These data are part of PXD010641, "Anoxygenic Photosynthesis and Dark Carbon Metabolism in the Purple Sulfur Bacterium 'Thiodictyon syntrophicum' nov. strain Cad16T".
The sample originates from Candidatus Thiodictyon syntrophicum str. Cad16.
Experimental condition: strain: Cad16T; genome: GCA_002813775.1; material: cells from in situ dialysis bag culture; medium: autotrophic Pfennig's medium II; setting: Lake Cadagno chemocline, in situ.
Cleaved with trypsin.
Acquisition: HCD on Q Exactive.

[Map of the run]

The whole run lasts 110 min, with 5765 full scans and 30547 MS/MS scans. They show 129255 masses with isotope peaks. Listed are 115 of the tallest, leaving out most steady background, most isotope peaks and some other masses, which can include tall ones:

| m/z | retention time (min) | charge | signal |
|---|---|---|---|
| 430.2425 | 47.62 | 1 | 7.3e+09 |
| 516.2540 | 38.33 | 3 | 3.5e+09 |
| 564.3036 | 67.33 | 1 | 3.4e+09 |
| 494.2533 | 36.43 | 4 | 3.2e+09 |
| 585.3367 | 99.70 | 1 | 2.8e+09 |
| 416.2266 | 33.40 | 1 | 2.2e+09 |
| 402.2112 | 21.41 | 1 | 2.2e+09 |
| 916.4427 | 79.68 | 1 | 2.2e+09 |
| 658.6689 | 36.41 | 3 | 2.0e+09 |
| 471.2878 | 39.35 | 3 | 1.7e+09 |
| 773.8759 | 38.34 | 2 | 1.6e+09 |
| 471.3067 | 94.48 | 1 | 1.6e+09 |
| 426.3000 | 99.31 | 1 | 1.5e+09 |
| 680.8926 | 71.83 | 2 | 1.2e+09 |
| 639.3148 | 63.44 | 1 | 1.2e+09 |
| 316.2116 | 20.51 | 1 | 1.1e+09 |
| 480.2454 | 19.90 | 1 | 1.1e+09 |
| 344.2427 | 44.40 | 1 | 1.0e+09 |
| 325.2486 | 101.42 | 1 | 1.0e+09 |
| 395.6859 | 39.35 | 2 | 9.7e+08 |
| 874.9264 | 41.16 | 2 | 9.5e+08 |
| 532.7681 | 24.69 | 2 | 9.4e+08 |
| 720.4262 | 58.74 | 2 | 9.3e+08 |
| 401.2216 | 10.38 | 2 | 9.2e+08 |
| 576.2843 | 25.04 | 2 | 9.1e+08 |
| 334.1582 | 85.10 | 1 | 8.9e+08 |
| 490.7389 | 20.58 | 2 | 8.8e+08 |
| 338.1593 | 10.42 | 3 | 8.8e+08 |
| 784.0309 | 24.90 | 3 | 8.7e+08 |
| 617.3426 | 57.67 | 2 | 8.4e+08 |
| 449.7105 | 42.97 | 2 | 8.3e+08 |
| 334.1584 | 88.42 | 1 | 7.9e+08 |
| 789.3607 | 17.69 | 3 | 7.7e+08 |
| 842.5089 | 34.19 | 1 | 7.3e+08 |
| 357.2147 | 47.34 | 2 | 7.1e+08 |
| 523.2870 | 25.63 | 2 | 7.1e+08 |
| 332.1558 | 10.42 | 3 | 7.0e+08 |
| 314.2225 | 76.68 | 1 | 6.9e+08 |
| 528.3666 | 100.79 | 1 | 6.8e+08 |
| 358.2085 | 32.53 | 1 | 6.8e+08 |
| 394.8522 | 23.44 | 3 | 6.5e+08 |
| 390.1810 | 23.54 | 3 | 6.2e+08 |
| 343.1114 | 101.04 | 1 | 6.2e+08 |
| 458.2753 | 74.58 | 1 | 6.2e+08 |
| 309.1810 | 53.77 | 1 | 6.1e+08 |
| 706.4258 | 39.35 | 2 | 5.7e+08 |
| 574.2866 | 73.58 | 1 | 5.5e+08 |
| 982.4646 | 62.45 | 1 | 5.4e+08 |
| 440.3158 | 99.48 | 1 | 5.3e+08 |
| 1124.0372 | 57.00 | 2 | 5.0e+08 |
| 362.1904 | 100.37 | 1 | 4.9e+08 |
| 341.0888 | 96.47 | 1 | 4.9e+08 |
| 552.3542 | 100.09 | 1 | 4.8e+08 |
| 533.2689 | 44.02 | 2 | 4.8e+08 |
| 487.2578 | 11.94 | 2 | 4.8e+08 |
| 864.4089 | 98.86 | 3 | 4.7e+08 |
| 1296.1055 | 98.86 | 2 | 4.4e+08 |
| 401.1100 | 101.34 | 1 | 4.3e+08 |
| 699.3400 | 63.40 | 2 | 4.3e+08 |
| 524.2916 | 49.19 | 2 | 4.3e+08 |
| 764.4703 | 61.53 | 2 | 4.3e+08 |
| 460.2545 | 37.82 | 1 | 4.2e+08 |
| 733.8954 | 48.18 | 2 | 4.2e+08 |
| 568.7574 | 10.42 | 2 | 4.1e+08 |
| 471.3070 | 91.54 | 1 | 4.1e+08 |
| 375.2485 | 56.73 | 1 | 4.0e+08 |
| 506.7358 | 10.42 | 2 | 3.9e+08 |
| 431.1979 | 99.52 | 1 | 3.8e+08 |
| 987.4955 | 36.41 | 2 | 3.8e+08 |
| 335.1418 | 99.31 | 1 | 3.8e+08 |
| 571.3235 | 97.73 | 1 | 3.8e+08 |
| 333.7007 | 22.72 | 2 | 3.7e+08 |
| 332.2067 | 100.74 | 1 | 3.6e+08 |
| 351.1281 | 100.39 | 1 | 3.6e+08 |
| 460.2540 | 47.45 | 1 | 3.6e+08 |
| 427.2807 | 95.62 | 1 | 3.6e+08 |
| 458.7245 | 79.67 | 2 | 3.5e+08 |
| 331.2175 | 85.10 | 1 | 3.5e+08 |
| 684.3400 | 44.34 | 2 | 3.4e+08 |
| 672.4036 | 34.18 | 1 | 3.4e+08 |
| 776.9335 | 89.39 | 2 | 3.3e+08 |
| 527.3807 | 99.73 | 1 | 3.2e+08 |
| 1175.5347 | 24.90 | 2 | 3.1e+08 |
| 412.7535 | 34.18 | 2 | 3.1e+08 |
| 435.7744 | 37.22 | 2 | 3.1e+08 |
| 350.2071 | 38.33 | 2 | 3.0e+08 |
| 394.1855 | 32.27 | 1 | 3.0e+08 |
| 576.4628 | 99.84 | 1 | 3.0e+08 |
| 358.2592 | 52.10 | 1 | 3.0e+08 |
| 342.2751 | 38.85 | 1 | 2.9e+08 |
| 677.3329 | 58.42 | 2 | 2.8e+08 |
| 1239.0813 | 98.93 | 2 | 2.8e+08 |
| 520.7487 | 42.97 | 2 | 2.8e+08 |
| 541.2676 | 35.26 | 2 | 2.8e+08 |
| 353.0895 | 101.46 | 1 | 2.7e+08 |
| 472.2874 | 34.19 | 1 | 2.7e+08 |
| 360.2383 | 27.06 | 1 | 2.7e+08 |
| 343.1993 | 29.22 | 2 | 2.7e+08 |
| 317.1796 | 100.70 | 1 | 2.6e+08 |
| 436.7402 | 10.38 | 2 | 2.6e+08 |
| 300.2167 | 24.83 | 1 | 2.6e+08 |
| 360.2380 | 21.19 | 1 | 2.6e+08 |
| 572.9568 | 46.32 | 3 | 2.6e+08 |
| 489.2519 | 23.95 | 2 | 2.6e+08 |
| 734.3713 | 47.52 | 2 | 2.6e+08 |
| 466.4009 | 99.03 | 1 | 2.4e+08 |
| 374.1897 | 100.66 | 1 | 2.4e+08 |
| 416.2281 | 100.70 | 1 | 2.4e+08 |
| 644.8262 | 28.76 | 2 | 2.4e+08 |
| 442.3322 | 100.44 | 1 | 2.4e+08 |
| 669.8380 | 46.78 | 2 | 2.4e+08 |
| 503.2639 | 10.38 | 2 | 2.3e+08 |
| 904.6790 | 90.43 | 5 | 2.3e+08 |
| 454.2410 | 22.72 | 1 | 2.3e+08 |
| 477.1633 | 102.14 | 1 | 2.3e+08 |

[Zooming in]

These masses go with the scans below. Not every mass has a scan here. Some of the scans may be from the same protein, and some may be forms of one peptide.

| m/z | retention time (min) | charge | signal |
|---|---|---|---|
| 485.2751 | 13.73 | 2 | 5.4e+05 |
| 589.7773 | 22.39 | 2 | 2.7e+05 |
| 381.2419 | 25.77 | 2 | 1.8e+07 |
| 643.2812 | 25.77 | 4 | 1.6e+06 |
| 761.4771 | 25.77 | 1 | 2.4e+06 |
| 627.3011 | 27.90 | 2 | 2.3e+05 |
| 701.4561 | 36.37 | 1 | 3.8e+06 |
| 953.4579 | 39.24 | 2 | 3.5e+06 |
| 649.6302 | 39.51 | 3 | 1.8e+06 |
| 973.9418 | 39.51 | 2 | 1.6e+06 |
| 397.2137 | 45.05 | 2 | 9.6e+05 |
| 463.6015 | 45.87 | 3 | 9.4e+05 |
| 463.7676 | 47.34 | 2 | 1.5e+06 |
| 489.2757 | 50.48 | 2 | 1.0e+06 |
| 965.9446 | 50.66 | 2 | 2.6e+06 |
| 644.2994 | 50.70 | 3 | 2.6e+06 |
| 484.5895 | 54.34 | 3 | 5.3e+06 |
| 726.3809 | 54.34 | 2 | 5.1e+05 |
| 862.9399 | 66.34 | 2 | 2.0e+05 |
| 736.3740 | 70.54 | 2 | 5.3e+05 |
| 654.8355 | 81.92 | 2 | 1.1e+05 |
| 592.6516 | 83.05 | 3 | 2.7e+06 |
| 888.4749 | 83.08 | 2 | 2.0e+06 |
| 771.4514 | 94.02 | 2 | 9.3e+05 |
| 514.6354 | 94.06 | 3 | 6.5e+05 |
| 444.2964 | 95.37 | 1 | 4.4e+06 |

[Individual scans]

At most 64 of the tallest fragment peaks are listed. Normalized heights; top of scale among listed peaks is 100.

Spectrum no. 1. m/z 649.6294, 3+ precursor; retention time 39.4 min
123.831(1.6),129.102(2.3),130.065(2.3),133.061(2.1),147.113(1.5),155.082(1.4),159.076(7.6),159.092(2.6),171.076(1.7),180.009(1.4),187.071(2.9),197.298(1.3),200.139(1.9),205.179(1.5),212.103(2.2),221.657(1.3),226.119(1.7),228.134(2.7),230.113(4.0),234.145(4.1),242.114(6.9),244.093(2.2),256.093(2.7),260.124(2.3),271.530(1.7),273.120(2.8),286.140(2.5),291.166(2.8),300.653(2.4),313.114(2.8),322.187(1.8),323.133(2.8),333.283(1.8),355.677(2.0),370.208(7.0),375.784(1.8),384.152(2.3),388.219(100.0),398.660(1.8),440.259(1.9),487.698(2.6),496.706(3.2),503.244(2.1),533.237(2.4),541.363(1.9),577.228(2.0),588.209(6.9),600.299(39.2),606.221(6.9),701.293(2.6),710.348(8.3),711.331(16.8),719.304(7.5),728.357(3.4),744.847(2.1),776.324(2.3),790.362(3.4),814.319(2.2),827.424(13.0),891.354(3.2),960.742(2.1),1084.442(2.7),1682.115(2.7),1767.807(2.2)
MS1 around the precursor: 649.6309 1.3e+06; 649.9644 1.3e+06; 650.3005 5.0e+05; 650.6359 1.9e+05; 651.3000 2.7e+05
Ions assigned: {"y1 +K": 147.11, "y2 +S": 234.15, "y3 +G": 291.17, "y4 +P": 388.22, "y5 +D": 503.24, "y6 +P": 600.30, "y6^2": 300.65, "y7 +Q": 728.36, "y8 +V": 827.42, "b2 +DA": 187.07, "b3 +G": 244.09, "b7": 606.22, "b8 +I": 719.30, "b9 +G": 776.32, "b10 +D": 891.35, "y1-H2O": 129.10, "y4-H2O": 370.21, "y7-H2O": 710.35, "y7-NH3": 711.33, "y7-H2O^2": 355.68, "b4-H2O": 313.11, "b7-H2O": 588.21, "b8-H2O": 701.29, "a2": 159.08, "int. PG": 155.08, "int. QV-CO": 200.14, "int. TQ-H2O": 212.10, "int. QP": 226.12, "int. QV": 228.13, "int. TQ": 230.11, "int. PGS": 242.11, "int. IGD": 286.14}
Top hit: DAGSM(ox)GAIGDTQVQPDPGSK
Posterior probability: 0.99
From: Copper-binding protein (THSYN_08140, A0A2K8U5R4, Candidatus Thiodictyon)

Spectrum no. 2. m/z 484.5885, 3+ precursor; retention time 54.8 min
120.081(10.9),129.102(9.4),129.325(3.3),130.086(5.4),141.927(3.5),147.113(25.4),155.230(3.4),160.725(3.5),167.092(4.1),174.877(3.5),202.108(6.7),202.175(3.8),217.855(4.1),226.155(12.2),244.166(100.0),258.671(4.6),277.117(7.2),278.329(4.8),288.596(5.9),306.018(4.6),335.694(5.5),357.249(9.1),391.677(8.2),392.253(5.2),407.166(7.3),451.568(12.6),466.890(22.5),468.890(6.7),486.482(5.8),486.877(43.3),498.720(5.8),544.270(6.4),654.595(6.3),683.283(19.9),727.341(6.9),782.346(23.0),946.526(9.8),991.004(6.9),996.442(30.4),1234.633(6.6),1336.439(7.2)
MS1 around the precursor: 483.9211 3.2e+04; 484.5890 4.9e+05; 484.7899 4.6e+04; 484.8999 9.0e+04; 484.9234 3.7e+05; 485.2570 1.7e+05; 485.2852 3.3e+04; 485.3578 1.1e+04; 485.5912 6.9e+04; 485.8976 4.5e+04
Ions assigned: {"y1 +K": 147.11, "y2 +P": 244.17, "y3 +I": 357.25, "y8": 946.53, "y12^3": 451.57, "b7": 782.35, "b7^2": 391.68, "y1-H2O": 129.10, "y1-NH3": 130.09, "y2-H2O": 226.16, "int. PDGH": 407.17, "int. PDGHFE": 683.28, "imm. F": 120.08}
Top hit: VPDGHFEVVDIPK
Posterior probability: 0.90
From: Copper-binding protein (THSYN_08140, A0A2K8U5R4, Candidatus Thiodictyon)

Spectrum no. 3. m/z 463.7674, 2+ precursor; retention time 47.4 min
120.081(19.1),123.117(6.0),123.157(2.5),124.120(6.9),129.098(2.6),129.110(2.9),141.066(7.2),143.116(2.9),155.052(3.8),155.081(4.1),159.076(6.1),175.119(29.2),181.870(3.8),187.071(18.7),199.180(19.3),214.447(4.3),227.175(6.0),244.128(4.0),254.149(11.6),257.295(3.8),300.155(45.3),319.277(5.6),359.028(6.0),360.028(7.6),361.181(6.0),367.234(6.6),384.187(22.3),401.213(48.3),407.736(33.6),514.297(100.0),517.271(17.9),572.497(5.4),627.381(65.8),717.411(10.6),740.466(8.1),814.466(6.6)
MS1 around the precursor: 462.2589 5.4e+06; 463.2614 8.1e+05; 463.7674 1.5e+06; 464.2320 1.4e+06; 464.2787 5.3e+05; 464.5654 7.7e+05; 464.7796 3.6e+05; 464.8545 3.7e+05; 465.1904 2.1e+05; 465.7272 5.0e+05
Ions assigned: {"y1 +R": 175.12, "y3 +PE": 401.21, "y4 +L": 514.30, "y5 +I": 627.38, "y6 +L": 740.47, "b2 +AD": 187.07, "b3 +L": 300.16, "y3-NH3": 384.19, "a2": 159.08, "int. LI-CO": 199.18, "int. LI": 227.18}
Top hit: ADLILPER
Posterior probability: 0.99
From: Phosphoribosylformylglycinamidine cyclo-ligase (purM, A0A2K8UEJ8, Candidatus Thiodictyon)

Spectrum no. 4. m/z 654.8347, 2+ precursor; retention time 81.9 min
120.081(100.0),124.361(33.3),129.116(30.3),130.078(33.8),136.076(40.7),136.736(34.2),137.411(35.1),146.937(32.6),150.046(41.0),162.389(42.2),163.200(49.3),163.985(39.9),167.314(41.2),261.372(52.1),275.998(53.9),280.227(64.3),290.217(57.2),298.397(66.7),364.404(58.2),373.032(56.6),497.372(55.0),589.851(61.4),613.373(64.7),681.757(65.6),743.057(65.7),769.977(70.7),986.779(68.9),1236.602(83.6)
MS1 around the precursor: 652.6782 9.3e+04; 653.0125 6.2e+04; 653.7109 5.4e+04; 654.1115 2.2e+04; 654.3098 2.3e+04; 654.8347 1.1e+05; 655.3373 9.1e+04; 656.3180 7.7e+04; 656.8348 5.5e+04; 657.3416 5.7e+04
Ions assigned: nothing assigned
Top hit: no confident match

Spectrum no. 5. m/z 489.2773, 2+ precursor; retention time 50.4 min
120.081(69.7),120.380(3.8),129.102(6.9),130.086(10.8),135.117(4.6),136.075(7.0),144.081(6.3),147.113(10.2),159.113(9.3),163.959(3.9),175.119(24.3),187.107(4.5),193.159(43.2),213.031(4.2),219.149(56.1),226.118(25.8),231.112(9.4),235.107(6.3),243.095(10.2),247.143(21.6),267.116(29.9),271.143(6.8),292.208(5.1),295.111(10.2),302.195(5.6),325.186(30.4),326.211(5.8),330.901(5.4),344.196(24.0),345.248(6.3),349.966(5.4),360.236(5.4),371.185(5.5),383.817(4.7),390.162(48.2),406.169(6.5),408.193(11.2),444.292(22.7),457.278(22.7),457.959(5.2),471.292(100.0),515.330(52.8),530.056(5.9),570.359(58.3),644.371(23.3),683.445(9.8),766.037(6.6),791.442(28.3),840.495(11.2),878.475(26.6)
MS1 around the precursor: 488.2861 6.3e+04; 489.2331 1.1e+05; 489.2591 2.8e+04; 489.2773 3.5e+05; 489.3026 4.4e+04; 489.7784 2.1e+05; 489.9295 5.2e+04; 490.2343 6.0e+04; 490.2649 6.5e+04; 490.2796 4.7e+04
Ions assigned: {"y1 +R": 175.12, "y4 +GVL": 444.29, "y5 +A": 515.33, "y6 +E": 644.37, "y7 +F": 791.44, "y8 +S": 878.48, "b2 +VS": 187.11, "a2": 159.11, "imm. F": 120.08}
Top hit: VSFEAGVLR
Posterior probability: 0.90
From: Beta sliding clamp (THSYN_00010, A0A2K8U1P1, Candidatus Thiodictyon)

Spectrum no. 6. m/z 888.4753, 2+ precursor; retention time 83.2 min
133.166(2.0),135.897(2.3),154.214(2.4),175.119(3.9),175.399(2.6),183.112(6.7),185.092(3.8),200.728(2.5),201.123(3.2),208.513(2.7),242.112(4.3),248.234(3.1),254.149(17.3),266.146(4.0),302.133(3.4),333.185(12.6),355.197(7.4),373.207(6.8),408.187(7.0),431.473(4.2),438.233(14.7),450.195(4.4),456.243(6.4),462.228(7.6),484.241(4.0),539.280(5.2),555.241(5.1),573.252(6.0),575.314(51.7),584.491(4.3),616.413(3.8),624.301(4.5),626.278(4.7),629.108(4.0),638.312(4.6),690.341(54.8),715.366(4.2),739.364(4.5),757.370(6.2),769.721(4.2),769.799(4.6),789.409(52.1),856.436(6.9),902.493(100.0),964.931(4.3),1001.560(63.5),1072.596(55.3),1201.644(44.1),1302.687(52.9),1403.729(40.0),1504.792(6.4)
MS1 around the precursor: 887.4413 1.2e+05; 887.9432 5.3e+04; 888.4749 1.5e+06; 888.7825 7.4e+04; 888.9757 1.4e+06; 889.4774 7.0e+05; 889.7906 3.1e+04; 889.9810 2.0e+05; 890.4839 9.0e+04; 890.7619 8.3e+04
Ions assigned: {"y1 +R": 175.12, "y3 +TG": 333.19, "y4 +E": 462.23, "y6 +DL": 690.34, "y7 +V": 789.41, "y8 +L": 902.49, "y9 +V": 1001.56, "y10 +A": 1072.60, "y12 +TE": 1302.69, "y13 +T": 1403.73, "y14 +T": 1504.79, "b2 +LS": 201.12, "b4 +AT": 373.21, "b2-H2O": 183.11, "b3-H2O": 254.15, "b4-H2O": 355.20, "b5-H2O": 456.24, "b8-H2O": 757.37, "b9-H2O": 856.44, "int. TEA": 302.13}
Top hit: LSATTTEAVLVDLETGR
Posterior probability: 0.99
From: Copper-binding protein (THSYN_08140, A0A2K8U5R4, Candidatus Thiodictyon)

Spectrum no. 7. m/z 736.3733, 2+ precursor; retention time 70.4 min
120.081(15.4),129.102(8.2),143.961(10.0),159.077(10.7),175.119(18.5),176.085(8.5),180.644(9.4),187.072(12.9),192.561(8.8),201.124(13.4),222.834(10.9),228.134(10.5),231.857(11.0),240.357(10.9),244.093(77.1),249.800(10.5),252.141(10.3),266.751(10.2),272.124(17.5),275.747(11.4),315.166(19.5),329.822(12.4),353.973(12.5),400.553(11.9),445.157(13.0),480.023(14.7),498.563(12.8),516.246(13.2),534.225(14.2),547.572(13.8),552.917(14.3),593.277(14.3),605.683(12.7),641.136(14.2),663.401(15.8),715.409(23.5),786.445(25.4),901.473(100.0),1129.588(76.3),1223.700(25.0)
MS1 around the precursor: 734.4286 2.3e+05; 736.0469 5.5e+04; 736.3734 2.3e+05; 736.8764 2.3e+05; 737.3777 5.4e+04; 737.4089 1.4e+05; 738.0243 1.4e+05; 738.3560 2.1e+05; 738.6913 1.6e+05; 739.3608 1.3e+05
Ions assigned: {"y1 +R": 175.12, "y7": 715.41, "y8 +A": 786.45, "y9 +D": 901.47, "y11 +DI": 1129.59, "b2 +DA": 187.07, "b3 +G": 244.09, "a2": 159.08, "int. AGV": 228.13, "int. GVD": 272.12}
Top hit: DAGVDIDAGAALVER
Posterior probability: 0.99
From: Phosphoribosylformylglycinamidine cyclo-ligase (purM, A0A2K8UEJ8, Candidatus Thiodictyon)

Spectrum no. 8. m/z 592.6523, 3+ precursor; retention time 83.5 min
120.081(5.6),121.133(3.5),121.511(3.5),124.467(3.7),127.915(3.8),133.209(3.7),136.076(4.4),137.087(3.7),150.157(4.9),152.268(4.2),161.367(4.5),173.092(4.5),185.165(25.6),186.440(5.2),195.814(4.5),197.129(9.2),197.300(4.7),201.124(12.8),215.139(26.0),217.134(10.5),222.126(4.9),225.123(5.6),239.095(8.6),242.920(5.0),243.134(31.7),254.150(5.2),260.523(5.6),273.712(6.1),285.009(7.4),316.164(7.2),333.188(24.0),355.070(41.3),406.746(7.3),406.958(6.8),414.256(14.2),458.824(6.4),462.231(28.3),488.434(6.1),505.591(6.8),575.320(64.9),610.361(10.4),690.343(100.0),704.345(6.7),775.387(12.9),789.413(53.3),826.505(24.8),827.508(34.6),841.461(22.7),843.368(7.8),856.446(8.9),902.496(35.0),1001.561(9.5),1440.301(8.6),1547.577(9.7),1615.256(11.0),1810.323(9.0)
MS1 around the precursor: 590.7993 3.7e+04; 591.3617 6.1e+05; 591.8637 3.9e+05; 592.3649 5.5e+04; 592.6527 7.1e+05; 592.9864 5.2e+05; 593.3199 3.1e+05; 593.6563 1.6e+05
The same neutral mass as scan 6, in a different charge state and at about the same time. Shared peaks include scan 6's b2, y3, y4, y6, y7, y8 and y9.
Ions assigned: {"y3 +TGR": 333.19, "y4 +E": 462.23, "y5 +L": 575.32, "y6 +D": 690.34, "y7 +V": 789.41, "y8 +L": 902.50, "y9 +V": 1001.56, "b2 +LS": 201.12, "b7": 704.35, "b8 +A": 775.39, "y3-NH3": 316.16, "b3-H2O": 254.15, "b9-H2O": 856.45, "int. AT": 173.09, "int. LE-CO": 215.14, "int. LE-H2O": 225.12, "int. LE": 243.13}
Top hit: LSATTTEAVLVDLETGR
Posterior probability: 0.99
From: Copper-binding protein (THSYN_08140, A0A2K8U5R4, Candidatus Thiodictyon)

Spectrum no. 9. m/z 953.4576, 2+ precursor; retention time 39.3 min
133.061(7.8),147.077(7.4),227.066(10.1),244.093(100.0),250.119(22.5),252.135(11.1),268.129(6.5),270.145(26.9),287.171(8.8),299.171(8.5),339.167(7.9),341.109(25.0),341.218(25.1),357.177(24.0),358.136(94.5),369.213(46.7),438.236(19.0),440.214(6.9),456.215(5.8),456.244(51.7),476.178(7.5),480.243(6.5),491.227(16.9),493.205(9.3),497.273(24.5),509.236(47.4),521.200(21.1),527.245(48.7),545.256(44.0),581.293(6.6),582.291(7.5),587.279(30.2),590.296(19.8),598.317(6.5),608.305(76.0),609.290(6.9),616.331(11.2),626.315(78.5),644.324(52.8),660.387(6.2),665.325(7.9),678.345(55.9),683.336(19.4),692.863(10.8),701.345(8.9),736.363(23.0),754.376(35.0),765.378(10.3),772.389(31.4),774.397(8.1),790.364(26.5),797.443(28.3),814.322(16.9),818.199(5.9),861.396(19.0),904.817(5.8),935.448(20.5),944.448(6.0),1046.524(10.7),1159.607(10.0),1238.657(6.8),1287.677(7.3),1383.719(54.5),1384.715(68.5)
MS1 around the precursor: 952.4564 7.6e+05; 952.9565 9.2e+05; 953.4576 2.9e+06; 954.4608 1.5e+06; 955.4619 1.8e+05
Ions assigned: nothing assigned
Top hit: no peptide assigned

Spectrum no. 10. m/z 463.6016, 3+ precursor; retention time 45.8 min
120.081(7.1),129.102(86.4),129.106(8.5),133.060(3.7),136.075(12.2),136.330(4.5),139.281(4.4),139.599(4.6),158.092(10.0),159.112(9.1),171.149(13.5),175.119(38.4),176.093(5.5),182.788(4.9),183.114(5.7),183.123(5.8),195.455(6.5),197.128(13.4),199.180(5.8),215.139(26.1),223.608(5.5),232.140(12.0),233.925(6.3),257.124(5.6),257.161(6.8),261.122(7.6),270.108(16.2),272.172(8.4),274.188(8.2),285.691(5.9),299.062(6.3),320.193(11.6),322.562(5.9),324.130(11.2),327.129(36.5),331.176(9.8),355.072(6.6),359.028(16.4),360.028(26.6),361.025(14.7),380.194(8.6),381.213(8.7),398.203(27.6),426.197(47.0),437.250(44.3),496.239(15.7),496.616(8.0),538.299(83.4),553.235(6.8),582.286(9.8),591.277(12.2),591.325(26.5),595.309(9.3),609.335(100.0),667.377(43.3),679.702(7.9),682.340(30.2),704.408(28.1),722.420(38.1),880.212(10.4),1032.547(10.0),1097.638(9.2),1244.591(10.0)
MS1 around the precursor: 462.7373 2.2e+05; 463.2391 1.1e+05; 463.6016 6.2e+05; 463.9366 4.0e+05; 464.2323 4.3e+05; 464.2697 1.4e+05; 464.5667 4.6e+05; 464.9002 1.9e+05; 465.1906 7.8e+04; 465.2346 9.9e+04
Ions assigned: {"y1 +R": 175.12, "y2 +V": 274.19, "y3 +Y": 437.25, "y4 +T": 538.30, "y5 +A": 609.34, "y6 +I": 722.42, "b7": 667.38, "y1-NH3": 158.09, "y2-NH3": 257.16, "y5-H2O": 591.33, "y6-H2O": 704.41, "y10-H2O": 1032.55, "int. PGD": 270.11, "int. PGDG": 327.13, "int. KPGD": 398.20, "int. PGDGV": 426.20, "imm. Y": 136.08}
Top hit: LKPGDGVIATYVR
Posterior probability: 0.98
From: Copper-binding protein (THSYN_08140, A0A2K8U5R4, Candidatus Thiodictyon)

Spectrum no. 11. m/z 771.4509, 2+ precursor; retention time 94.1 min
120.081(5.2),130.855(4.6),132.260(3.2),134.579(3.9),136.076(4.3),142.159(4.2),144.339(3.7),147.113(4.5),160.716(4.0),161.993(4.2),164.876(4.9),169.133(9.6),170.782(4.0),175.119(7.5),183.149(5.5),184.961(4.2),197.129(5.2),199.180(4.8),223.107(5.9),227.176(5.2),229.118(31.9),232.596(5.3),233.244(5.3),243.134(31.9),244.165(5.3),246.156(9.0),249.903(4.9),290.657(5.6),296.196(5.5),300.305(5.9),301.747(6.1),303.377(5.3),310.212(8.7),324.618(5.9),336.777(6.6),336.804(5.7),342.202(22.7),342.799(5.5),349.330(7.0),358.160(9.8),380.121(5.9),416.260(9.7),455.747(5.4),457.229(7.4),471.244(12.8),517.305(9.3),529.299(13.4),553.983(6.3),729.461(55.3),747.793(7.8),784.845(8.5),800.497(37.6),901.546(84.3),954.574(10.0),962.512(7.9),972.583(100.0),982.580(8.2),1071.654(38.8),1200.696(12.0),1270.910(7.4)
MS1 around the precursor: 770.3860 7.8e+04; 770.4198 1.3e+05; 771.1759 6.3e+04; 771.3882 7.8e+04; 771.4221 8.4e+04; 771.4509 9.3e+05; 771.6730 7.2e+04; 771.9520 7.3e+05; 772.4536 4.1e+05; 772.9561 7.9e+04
Ions assigned: {"y1 +R": 175.12, "y2 +A": 246.16, "y4 +GI": 416.26, "y5 +T": 517.31, "y7 +VI": 729.46, "y8 +A": 800.50, "y9 +T": 901.55, "y10 +A": 972.58, "y11 +V": 1071.65, "y12 +E": 1200.70, "b2 +LD": 229.12, "b3 +L": 342.20, "b4 +E": 471.24, "y10-H2O": 954.57, "int. LE": 243.13, "int. DLE": 358.16, "int. DLEV": 457.23}
Top hit: LDLEVATAVITGIAR
Posterior probability: 0.99
From: Phosphoribosylformylglycinamidine cyclo-ligase (purM, A0A2K8UEJ8, Candidatus Thiodictyon)

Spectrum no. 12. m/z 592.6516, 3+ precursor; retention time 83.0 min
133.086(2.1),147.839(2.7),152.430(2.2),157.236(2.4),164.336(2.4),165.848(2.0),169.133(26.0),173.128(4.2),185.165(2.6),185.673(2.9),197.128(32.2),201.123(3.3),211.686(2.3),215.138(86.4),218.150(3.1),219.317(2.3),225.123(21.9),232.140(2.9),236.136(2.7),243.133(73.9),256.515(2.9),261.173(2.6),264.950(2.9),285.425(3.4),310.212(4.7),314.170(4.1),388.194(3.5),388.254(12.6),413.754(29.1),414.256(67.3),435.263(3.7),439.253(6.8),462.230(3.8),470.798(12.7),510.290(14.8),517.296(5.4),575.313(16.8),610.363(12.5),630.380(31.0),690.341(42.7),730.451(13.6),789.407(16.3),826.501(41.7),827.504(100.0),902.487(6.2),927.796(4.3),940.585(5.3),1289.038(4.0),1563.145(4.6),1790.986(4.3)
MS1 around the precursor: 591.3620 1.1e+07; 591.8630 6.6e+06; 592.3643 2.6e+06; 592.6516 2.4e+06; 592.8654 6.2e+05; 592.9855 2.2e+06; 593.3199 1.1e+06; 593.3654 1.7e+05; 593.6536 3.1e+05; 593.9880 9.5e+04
Same precursor as scan 8. Recurring here: scan 8's b2, y4, y6, y7 and y8.
Ions assigned: {"y2 +GR": 232.14, "y4 +ET": 462.23, "y6 +DL": 690.34, "y7 +V": 789.41, "y8 +L": 902.49, "b2 +LS": 201.12, "a2": 173.13}
Top hit: LSATTTEAVLVDLETGR
Posterior probability: 0.90
From: Copper-binding protein (THSYN_08140, A0A2K8U5R4, Candidatus Thiodictyon)
Likely co-fragmented peptide: ELLPVLEAVAK [z=2] - y2 218.15, b2 243.13, y4 388.25, y5 517.30, y6 630.38, y8 826.50

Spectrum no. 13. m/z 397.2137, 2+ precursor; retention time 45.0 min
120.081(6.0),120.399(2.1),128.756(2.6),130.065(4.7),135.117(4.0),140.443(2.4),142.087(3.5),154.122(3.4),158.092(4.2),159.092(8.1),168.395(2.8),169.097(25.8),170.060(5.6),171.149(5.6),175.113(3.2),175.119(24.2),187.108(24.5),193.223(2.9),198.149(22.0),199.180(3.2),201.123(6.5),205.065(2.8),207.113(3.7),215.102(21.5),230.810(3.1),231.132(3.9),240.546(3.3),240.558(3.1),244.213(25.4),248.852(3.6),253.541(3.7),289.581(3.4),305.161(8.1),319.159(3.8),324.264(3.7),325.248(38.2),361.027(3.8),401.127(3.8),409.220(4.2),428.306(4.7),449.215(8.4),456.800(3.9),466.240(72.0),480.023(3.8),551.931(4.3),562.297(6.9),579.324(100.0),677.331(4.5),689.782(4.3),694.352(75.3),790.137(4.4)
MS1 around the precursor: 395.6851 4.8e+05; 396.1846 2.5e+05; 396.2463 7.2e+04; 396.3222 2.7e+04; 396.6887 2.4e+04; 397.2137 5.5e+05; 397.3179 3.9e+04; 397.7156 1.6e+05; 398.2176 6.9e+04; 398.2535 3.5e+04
Ions assigned: {"y1 +R": 175.12, "y3 +SF": 409.22, "y4 +G": 466.24, "y5 +L": 579.32, "y6 +D": 694.35, "b2 +VD": 215.10, "y1-NH3": 158.09, "y2-NH3": 305.16, "y4-NH3": 449.22, "y5-NH3": 562.30, "y6-NH3": 677.33, "a2": 187.11, "imm. F": 120.08}
Top hit: VDLGSFR
Posterior probability: 0.99
From: Phosphoribosylformylglycinamidine cyclo-ligase (purM, A0A2K8UEJ8, Candidatus Thiodictyon)

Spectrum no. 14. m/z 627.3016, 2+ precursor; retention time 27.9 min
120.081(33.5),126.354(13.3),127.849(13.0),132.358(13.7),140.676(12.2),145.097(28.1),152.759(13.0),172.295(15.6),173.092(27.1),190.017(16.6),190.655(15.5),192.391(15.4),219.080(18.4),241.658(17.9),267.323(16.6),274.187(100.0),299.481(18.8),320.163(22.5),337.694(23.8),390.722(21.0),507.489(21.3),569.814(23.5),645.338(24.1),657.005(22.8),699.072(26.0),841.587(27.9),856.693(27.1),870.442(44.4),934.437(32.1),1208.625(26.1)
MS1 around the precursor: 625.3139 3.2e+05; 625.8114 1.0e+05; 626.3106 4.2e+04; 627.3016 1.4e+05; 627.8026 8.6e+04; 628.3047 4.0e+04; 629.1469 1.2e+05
Ions assigned: {"y2 +VR": 274.19, "y5 +QQD": 645.34, "y8 +AM(ox)A": 934.44, "b2 +TA": 173.09, "b3 +F": 320.16, "y8-CH4SO": 870.44, "a2": 145.10, "imm. F": 120.08}
Top hit: TAFAM(ox)AQQDVR
Posterior probability: 0.90
From: Beta sliding clamp (THSYN_00010, A0A2K8U1P1, Candidatus Thiodictyon)

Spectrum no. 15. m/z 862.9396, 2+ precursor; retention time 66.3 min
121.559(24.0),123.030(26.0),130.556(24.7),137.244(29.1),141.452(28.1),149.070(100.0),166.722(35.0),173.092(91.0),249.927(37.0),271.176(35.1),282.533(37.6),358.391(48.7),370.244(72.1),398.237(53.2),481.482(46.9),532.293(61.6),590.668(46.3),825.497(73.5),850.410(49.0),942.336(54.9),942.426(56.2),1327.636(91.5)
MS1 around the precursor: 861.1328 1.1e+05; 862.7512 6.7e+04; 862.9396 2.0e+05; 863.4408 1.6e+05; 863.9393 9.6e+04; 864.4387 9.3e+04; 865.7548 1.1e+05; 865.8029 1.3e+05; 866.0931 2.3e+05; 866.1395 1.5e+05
Ions assigned: nothing assigned
Top hit: no reliable match

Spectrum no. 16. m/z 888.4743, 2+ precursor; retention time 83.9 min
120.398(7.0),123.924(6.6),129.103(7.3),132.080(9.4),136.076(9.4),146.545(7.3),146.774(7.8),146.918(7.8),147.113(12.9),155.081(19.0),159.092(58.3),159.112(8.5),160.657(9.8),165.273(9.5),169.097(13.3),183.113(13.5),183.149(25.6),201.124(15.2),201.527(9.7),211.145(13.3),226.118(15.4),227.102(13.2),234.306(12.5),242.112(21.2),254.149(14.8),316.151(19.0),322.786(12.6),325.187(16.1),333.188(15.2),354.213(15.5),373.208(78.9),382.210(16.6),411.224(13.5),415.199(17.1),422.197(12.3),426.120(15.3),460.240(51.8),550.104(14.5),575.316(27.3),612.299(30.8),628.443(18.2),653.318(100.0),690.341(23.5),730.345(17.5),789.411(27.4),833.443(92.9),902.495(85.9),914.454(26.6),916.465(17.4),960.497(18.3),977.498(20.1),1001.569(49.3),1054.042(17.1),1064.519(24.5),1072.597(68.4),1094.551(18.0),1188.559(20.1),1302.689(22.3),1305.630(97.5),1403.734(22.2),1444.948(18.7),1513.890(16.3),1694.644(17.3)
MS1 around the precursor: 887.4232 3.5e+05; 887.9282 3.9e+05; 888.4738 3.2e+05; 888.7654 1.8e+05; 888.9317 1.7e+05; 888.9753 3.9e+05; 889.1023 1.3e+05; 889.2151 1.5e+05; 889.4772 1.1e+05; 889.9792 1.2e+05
Same neutral mass as scan 8, in a different charge state and at about the same time. Shared peaks include scan 8's b2, y3, y5, y6, y7, y8 and y9.
Ions assigned: {"y3 +TGR": 333.19, "y5 +LE": 575.32, "y6 +D": 690.34, "y7 +V": 789.41, "y8 +L": 902.50, "y9 +V": 1001.57, "y10 +A": 1072.60, "y12 +TE": 1302.69, "y13 +T": 1403.73, "b2 +LS": 201.12, "b4 +AT": 373.21, "b2-H2O": 183.11, "b3-H2O": 254.15}
Top hit: LSATTTEAVLVDLETGR
Posterior probability: 0.99
From: Copper-binding protein (THSYN_08140, A0A2K8U5R4, Candidatus Thiodictyon)

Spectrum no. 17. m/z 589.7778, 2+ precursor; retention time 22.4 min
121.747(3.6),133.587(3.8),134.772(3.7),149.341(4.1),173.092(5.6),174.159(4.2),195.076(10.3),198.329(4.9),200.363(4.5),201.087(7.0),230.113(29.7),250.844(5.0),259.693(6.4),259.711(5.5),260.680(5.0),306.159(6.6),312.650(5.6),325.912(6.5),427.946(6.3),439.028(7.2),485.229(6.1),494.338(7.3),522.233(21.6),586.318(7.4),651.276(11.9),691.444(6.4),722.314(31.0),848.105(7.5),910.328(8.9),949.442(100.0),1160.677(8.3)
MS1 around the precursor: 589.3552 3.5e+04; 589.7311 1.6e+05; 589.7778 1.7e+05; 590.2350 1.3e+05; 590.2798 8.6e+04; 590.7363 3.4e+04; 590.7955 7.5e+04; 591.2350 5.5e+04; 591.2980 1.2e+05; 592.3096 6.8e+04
Ions assigned: {"y2 +MR": 306.16, "y4 +SE": 522.23, "y5 +E": 651.28, "y6 +A": 722.31, "y9 +GGI": 949.44, "b2 +TQ": 230.11, "int. AE-CO": 173.09, "int. AE": 201.09}
Top hit: TQGGIAESEMR
Posterior probability: 0.99
From: Phosphoribosylformylglycinamidine cyclo-ligase (purM, A0A2K8UEJ8, Candidatus Thiodictyon)

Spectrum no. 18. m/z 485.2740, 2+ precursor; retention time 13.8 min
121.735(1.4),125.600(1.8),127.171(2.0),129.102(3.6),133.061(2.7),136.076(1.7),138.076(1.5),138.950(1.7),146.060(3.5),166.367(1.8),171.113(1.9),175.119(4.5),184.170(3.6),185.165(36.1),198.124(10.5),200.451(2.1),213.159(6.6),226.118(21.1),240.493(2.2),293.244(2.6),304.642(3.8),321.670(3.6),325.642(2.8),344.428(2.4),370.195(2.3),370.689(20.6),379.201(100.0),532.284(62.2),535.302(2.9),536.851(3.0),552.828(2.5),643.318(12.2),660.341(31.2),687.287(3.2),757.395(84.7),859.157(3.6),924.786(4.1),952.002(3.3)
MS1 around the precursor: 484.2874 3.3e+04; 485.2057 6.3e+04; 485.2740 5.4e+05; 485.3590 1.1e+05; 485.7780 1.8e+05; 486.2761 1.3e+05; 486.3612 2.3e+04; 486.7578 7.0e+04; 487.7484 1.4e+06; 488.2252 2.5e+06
Ions assigned: {"y1 +R": 175.12, "y5": 532.28, "y6 +Q": 660.34, "y7 +P": 757.40, "y7^2": 379.20, "b2 +VL": 213.16, "y6-NH3": 643.32, "y6-H2O^2": 321.67, "y7-H2O^2": 370.20, "y7-NH3^2": 370.69, "a2": 185.17, "int. PQ-CO": 198.12, "int. PQ": 226.12}
Top hit: VLPQGTQAR
Posterior probability: 0.60
From: Phosphoribosylformylglycinamidine cyclo-ligase (purM, A0A2K8UEJ8, Candidatus Thiodictyon), if the peptide is right

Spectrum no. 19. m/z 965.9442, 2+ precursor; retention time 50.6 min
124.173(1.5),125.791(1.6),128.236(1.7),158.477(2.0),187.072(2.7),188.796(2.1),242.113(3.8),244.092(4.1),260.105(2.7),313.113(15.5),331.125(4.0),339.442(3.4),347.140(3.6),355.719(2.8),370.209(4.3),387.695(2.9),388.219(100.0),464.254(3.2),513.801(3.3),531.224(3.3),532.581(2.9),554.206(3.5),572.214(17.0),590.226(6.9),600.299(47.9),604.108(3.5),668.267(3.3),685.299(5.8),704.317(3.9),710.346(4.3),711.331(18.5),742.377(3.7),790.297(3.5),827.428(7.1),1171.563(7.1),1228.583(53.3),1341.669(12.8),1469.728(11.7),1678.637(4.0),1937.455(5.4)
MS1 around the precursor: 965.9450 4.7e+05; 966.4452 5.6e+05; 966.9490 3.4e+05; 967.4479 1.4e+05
Compared with scan 1, this peptide measures about 15.99 Da lighter. Shared peaks include that scan's b2, b3, y4, y6 and y8. Shifted by that mass: scan 1's b7 to 590.23.
Ions assigned: {"y4": 388.22, "y6 +PD": 600.30, "y8 +VQ": 827.43, "y11 +DTQ": 1171.56, "y12 +G": 1228.58, "y13 +I": 1341.67, "y15 +GA": 1469.73, "b2 +DA": 187.07, "b3 +G": 244.09, "b4 +S": 331.13, "b7 +MGA": 590.23, "y4-H2O": 370.21, "y7-H2O": 710.35, "y7-NH3": 711.33, "b4-H2O": 313.11, "b7-H2O": 572.21, "b8-H2O": 685.30, "int. PGS": 242.11, "int. MGA": 260.11, "int. AGSM": 347.14}
Top hit: DAGSMGAIGDTQVQPDPGSK
Posterior probability: 0.99
From: Copper-binding protein (THSYN_08140, A0A2K8U5R4, Candidatus Thiodictyon)

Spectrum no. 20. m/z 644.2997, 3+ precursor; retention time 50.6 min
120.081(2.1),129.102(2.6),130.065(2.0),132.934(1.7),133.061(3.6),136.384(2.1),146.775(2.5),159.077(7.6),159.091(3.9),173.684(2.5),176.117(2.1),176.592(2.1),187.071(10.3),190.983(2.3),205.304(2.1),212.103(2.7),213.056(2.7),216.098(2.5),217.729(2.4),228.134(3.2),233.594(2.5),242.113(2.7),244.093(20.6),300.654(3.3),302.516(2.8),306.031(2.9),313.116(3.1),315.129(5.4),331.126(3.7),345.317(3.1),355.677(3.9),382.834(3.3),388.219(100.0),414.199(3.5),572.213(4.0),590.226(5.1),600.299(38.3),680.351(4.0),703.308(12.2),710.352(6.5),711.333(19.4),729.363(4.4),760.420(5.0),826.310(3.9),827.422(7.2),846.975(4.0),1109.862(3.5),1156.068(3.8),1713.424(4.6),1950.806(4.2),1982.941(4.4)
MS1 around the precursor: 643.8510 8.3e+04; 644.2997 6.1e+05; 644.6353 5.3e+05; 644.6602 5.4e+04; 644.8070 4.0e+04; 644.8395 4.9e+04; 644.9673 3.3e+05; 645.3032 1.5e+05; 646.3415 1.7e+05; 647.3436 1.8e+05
Same neutral mass as scan 19, in a different charge state and at about the same time. Recurring here: that scan's b2, b3, b4, b7, y4, y6 and y8.
Ions assigned: {"y4": 388.22, "y6 +PD": 600.30, "y6^2": 300.65, "y8 +VQ": 827.42, "b2 +DA": 187.07, "b3 +G": 244.09, "b4 +S": 331.13, "b7 +MGA": 590.23, "b8 +I": 703.31, "y1-H2O": 129.10, "y7-H2O": 710.35, "y7-NH3": 711.33, "y7-H2O^2": 355.68, "b4-H2O": 313.12, "b7-H2O": 572.21, "a2": 159.08, "a3": 216.10, "int. QV": 228.13, "int. PGS": 242.11}
Top hit: DAGSMGAIGDTQVQPDPGSK
Posterior probability: 0.90
From: Copper-binding protein (THSYN_08140, A0A2K8U5R4, Candidatus Thiodictyon)

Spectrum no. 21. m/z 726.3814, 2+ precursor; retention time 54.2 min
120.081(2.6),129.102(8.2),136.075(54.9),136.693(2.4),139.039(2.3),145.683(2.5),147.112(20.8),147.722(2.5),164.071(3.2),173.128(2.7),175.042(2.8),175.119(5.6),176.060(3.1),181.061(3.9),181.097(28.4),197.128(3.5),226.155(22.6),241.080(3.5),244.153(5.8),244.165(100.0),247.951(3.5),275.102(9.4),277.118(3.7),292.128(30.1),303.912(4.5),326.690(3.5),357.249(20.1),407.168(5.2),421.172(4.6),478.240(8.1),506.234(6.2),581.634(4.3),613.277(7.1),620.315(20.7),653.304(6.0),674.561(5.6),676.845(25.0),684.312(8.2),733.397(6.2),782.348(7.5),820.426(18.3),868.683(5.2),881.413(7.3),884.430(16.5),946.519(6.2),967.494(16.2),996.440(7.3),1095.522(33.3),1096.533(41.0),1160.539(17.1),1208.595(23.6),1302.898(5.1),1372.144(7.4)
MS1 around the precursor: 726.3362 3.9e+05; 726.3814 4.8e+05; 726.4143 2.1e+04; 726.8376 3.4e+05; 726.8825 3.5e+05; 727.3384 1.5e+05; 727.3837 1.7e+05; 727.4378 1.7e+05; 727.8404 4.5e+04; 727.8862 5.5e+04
Same neutral mass as scan 2, in a different charge state. Shared peaks include scan 2's b7, y1, y2, y3 and y8.
Ions assigned: {"y1 +K": 147.11, "y2 +P": 244.17, "y3 +I": 357.25, "y8": 946.52, "y12^2": 676.85, "b2 +VP": 197.13, "b5 +DGH": 506.23, "b6 +F": 653.30, "b7 +E": 782.35, "b8 +V": 881.41, "b11 +VDI": 1208.60, "y1-H2O": 129.10, "y2-H2O": 226.16, "a5": 478.24, "int. PDGH": 407.17, "imm. F": 120.08}
Top hit: VPDGHFEVVDIPK
Posterior probability: 0.99
From: Copper-binding protein (THSYN_08140, A0A2K8U5R4, Candidatus Thiodictyon)

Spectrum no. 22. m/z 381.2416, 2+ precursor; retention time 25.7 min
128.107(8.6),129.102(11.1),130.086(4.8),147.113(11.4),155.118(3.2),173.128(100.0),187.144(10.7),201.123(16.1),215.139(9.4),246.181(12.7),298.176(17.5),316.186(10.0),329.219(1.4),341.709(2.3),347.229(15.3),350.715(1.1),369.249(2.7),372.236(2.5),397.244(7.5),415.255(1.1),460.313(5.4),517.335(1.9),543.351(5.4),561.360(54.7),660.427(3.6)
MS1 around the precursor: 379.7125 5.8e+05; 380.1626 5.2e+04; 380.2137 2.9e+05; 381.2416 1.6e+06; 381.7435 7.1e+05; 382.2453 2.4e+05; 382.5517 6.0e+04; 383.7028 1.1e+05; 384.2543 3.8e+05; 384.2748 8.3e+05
Ions assigned: {"y1 +K": 147.11, "y2 +V": 246.18, "y3 +T": 347.23, "y4 +L": 460.31, "y5 +T": 561.36, "y6 +V": 660.43, "b2 +TV": 201.12, "b4 +TL": 415.26, "y1-H2O": 129.10, "y1-NH3": 130.09, "y3-H2O": 329.22, "y5-H2O": 543.35, "b4-H2O": 397.24, "a2": 173.13, "parent-H2O^2": 372.24, "int. TL-CO": 187.14, "int. TL": 215.14, "int. TLT-H2O": 298.18, "int. TLT": 316.19}
Top hit: TVTLTVK
Posterior probability: 0.99
From: Copper-binding protein (THSYN_08140, A0A2K8U5R4, Candidatus Thiodictyon)

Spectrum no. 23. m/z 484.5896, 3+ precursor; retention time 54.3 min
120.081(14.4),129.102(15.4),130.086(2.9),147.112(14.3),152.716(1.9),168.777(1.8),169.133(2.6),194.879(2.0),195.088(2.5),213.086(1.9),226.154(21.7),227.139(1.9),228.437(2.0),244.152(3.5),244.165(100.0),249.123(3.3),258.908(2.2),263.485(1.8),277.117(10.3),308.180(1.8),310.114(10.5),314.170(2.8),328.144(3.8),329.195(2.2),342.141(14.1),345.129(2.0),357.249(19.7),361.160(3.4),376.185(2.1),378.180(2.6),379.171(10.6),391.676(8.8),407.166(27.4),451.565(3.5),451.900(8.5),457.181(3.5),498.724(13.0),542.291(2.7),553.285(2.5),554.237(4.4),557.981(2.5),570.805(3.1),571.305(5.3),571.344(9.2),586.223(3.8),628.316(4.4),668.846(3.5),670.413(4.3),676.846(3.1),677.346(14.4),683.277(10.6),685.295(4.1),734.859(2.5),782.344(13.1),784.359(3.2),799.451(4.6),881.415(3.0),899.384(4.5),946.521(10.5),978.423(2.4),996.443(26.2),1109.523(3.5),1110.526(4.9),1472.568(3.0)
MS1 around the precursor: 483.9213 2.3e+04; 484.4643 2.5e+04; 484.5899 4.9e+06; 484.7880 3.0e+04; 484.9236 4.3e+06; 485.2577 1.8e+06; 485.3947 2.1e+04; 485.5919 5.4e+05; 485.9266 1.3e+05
Same neutral mass as scan 21, at another charge and at about the same time. Shared peaks include scan 21's b7, b8, y1, y2, y3, y8 and y12^2.
Ions assigned: {"y1 +K": 147.11, "y2 +P": 244.17, "y3 +I": 357.25, "y5 +VD": 571.34, "y6 +V": 670.41, "y7 +E": 799.45, "y8 +F": 946.52, "y9^2 +H": 542.29, "y10^2 +G": 570.81, "y11^2 +D": 628.32, "y12^2 +P": 676.85, "y12^3": 451.57, "b7": 782.34, "b7^2": 391.68, "b8 +V": 881.42, "y1-H2O": 129.10, "y1-NH3": 130.09, "y2-H2O": 226.15, "y2-NH3": 227.14, "a2": 169.13, "int. GH": 195.09, "int. PD": 213.09, "int. FE-CO": 249.12, "int. FE": 277.12, "int. DGH": 310.11, "int. VVD": 314.17, "int. FEV": 376.19, "int. PDGH": 407.17, "int. DGHF": 457.18, "int. PDGHF": 554.24, "int. PDGHFE": 683.28, "imm. F": 120.08}
Top hit: VPDGHFEVVDIPK
Posterior probability: 0.98
From: Copper-binding protein (THSYN_08140, A0A2K8U5R4, Candidatus Thiodictyon)

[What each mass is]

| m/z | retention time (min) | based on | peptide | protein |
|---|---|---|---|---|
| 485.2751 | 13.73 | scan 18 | VLPQGTQAR (uncertain) | purM, if the peptide is right |
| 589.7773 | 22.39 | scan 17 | TQGGIAESEMR | purM |
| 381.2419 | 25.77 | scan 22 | TVTLTVK | Copper-binding protein (A0A2K8U5R4) |
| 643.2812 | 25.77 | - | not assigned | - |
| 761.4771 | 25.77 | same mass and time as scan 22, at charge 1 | TVTLTVK | Copper-binding protein (A0A2K8U5R4) |
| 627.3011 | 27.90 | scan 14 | TAFAM(ox)AQQDVR | Beta sliding clamp (A0A2K8U1P1) |
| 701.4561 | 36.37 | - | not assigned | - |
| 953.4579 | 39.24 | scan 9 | not assigned | - |
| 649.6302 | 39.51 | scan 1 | DAGSM(ox)GAIGDTQVQPDPGSK | Copper-binding protein (A0A2K8U5R4) |
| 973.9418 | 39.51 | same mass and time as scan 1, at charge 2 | DAGSM(ox)GAIGDTQVQPDPGSK | Copper-binding protein (A0A2K8U5R4) |
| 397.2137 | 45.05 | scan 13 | VDLGSFR | purM |
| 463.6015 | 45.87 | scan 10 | LKPGDGVIATYVR | Copper-binding protein (A0A2K8U5R4) |
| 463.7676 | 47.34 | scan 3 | ADLILPER | purM |
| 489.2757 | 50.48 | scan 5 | VSFEAGVLR | Beta sliding clamp (A0A2K8U1P1) |
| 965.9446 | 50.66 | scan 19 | DAGSMGAIGDTQVQPDPGSK | Copper-binding protein (A0A2K8U5R4) |
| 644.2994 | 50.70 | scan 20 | DAGSMGAIGDTQVQPDPGSK | Copper-binding protein (A0A2K8U5R4) |
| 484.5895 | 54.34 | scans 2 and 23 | VPDGHFEVVDIPK | Copper-binding protein (A0A2K8U5R4) |
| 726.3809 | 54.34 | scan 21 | VPDGHFEVVDIPK | Copper-binding protein (A0A2K8U5R4) |
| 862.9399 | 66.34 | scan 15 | not assigned | - |
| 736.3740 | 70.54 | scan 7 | DAGVDIDAGAALVER | purM |
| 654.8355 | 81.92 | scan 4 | not assigned | - |
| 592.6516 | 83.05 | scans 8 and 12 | LSATTTEAVLVDLETGR | Copper-binding protein (A0A2K8U5R4) |
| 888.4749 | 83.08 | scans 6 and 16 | LSATTTEAVLVDLETGR | Copper-binding protein (A0A2K8U5R4) |
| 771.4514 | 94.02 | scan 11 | LDLEVATAVITGIAR | purM |
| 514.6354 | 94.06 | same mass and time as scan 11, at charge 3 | LDLEVATAVITGIAR | purM |
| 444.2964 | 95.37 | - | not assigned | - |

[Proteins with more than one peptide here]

- Scans 1, 2, 6, 8, 10, 12, 16, 19, 20, 21, 22 and 23: 5 peptides of Copper-binding protein (THSYN_08140, A0A2K8U5R4, Candidatus Thiodictyon). These scans cover residues 60-72, 86-122, 155-161 and 169-181 of its 190 residues.
- Scans 3, 7, 11, 13 and 17: 5 peptides of Phosphoribosylformylglycinamidine cyclo-ligase (purM, A0A2K8UEJ8, Candidatus Thiodictyon). These scans cover residues 38-52, 142-156, 195-202, 296-302 and 312-322 of its 378 residues. Scan 18 may belong here too.
- Scans 5 and 14: 2 peptides of Beta sliding clamp (THSYN_00010, A0A2K8U1P1, Candidatus Thiodictyon). These scans cover residues 141-151 and 283-291 of its 366 residues.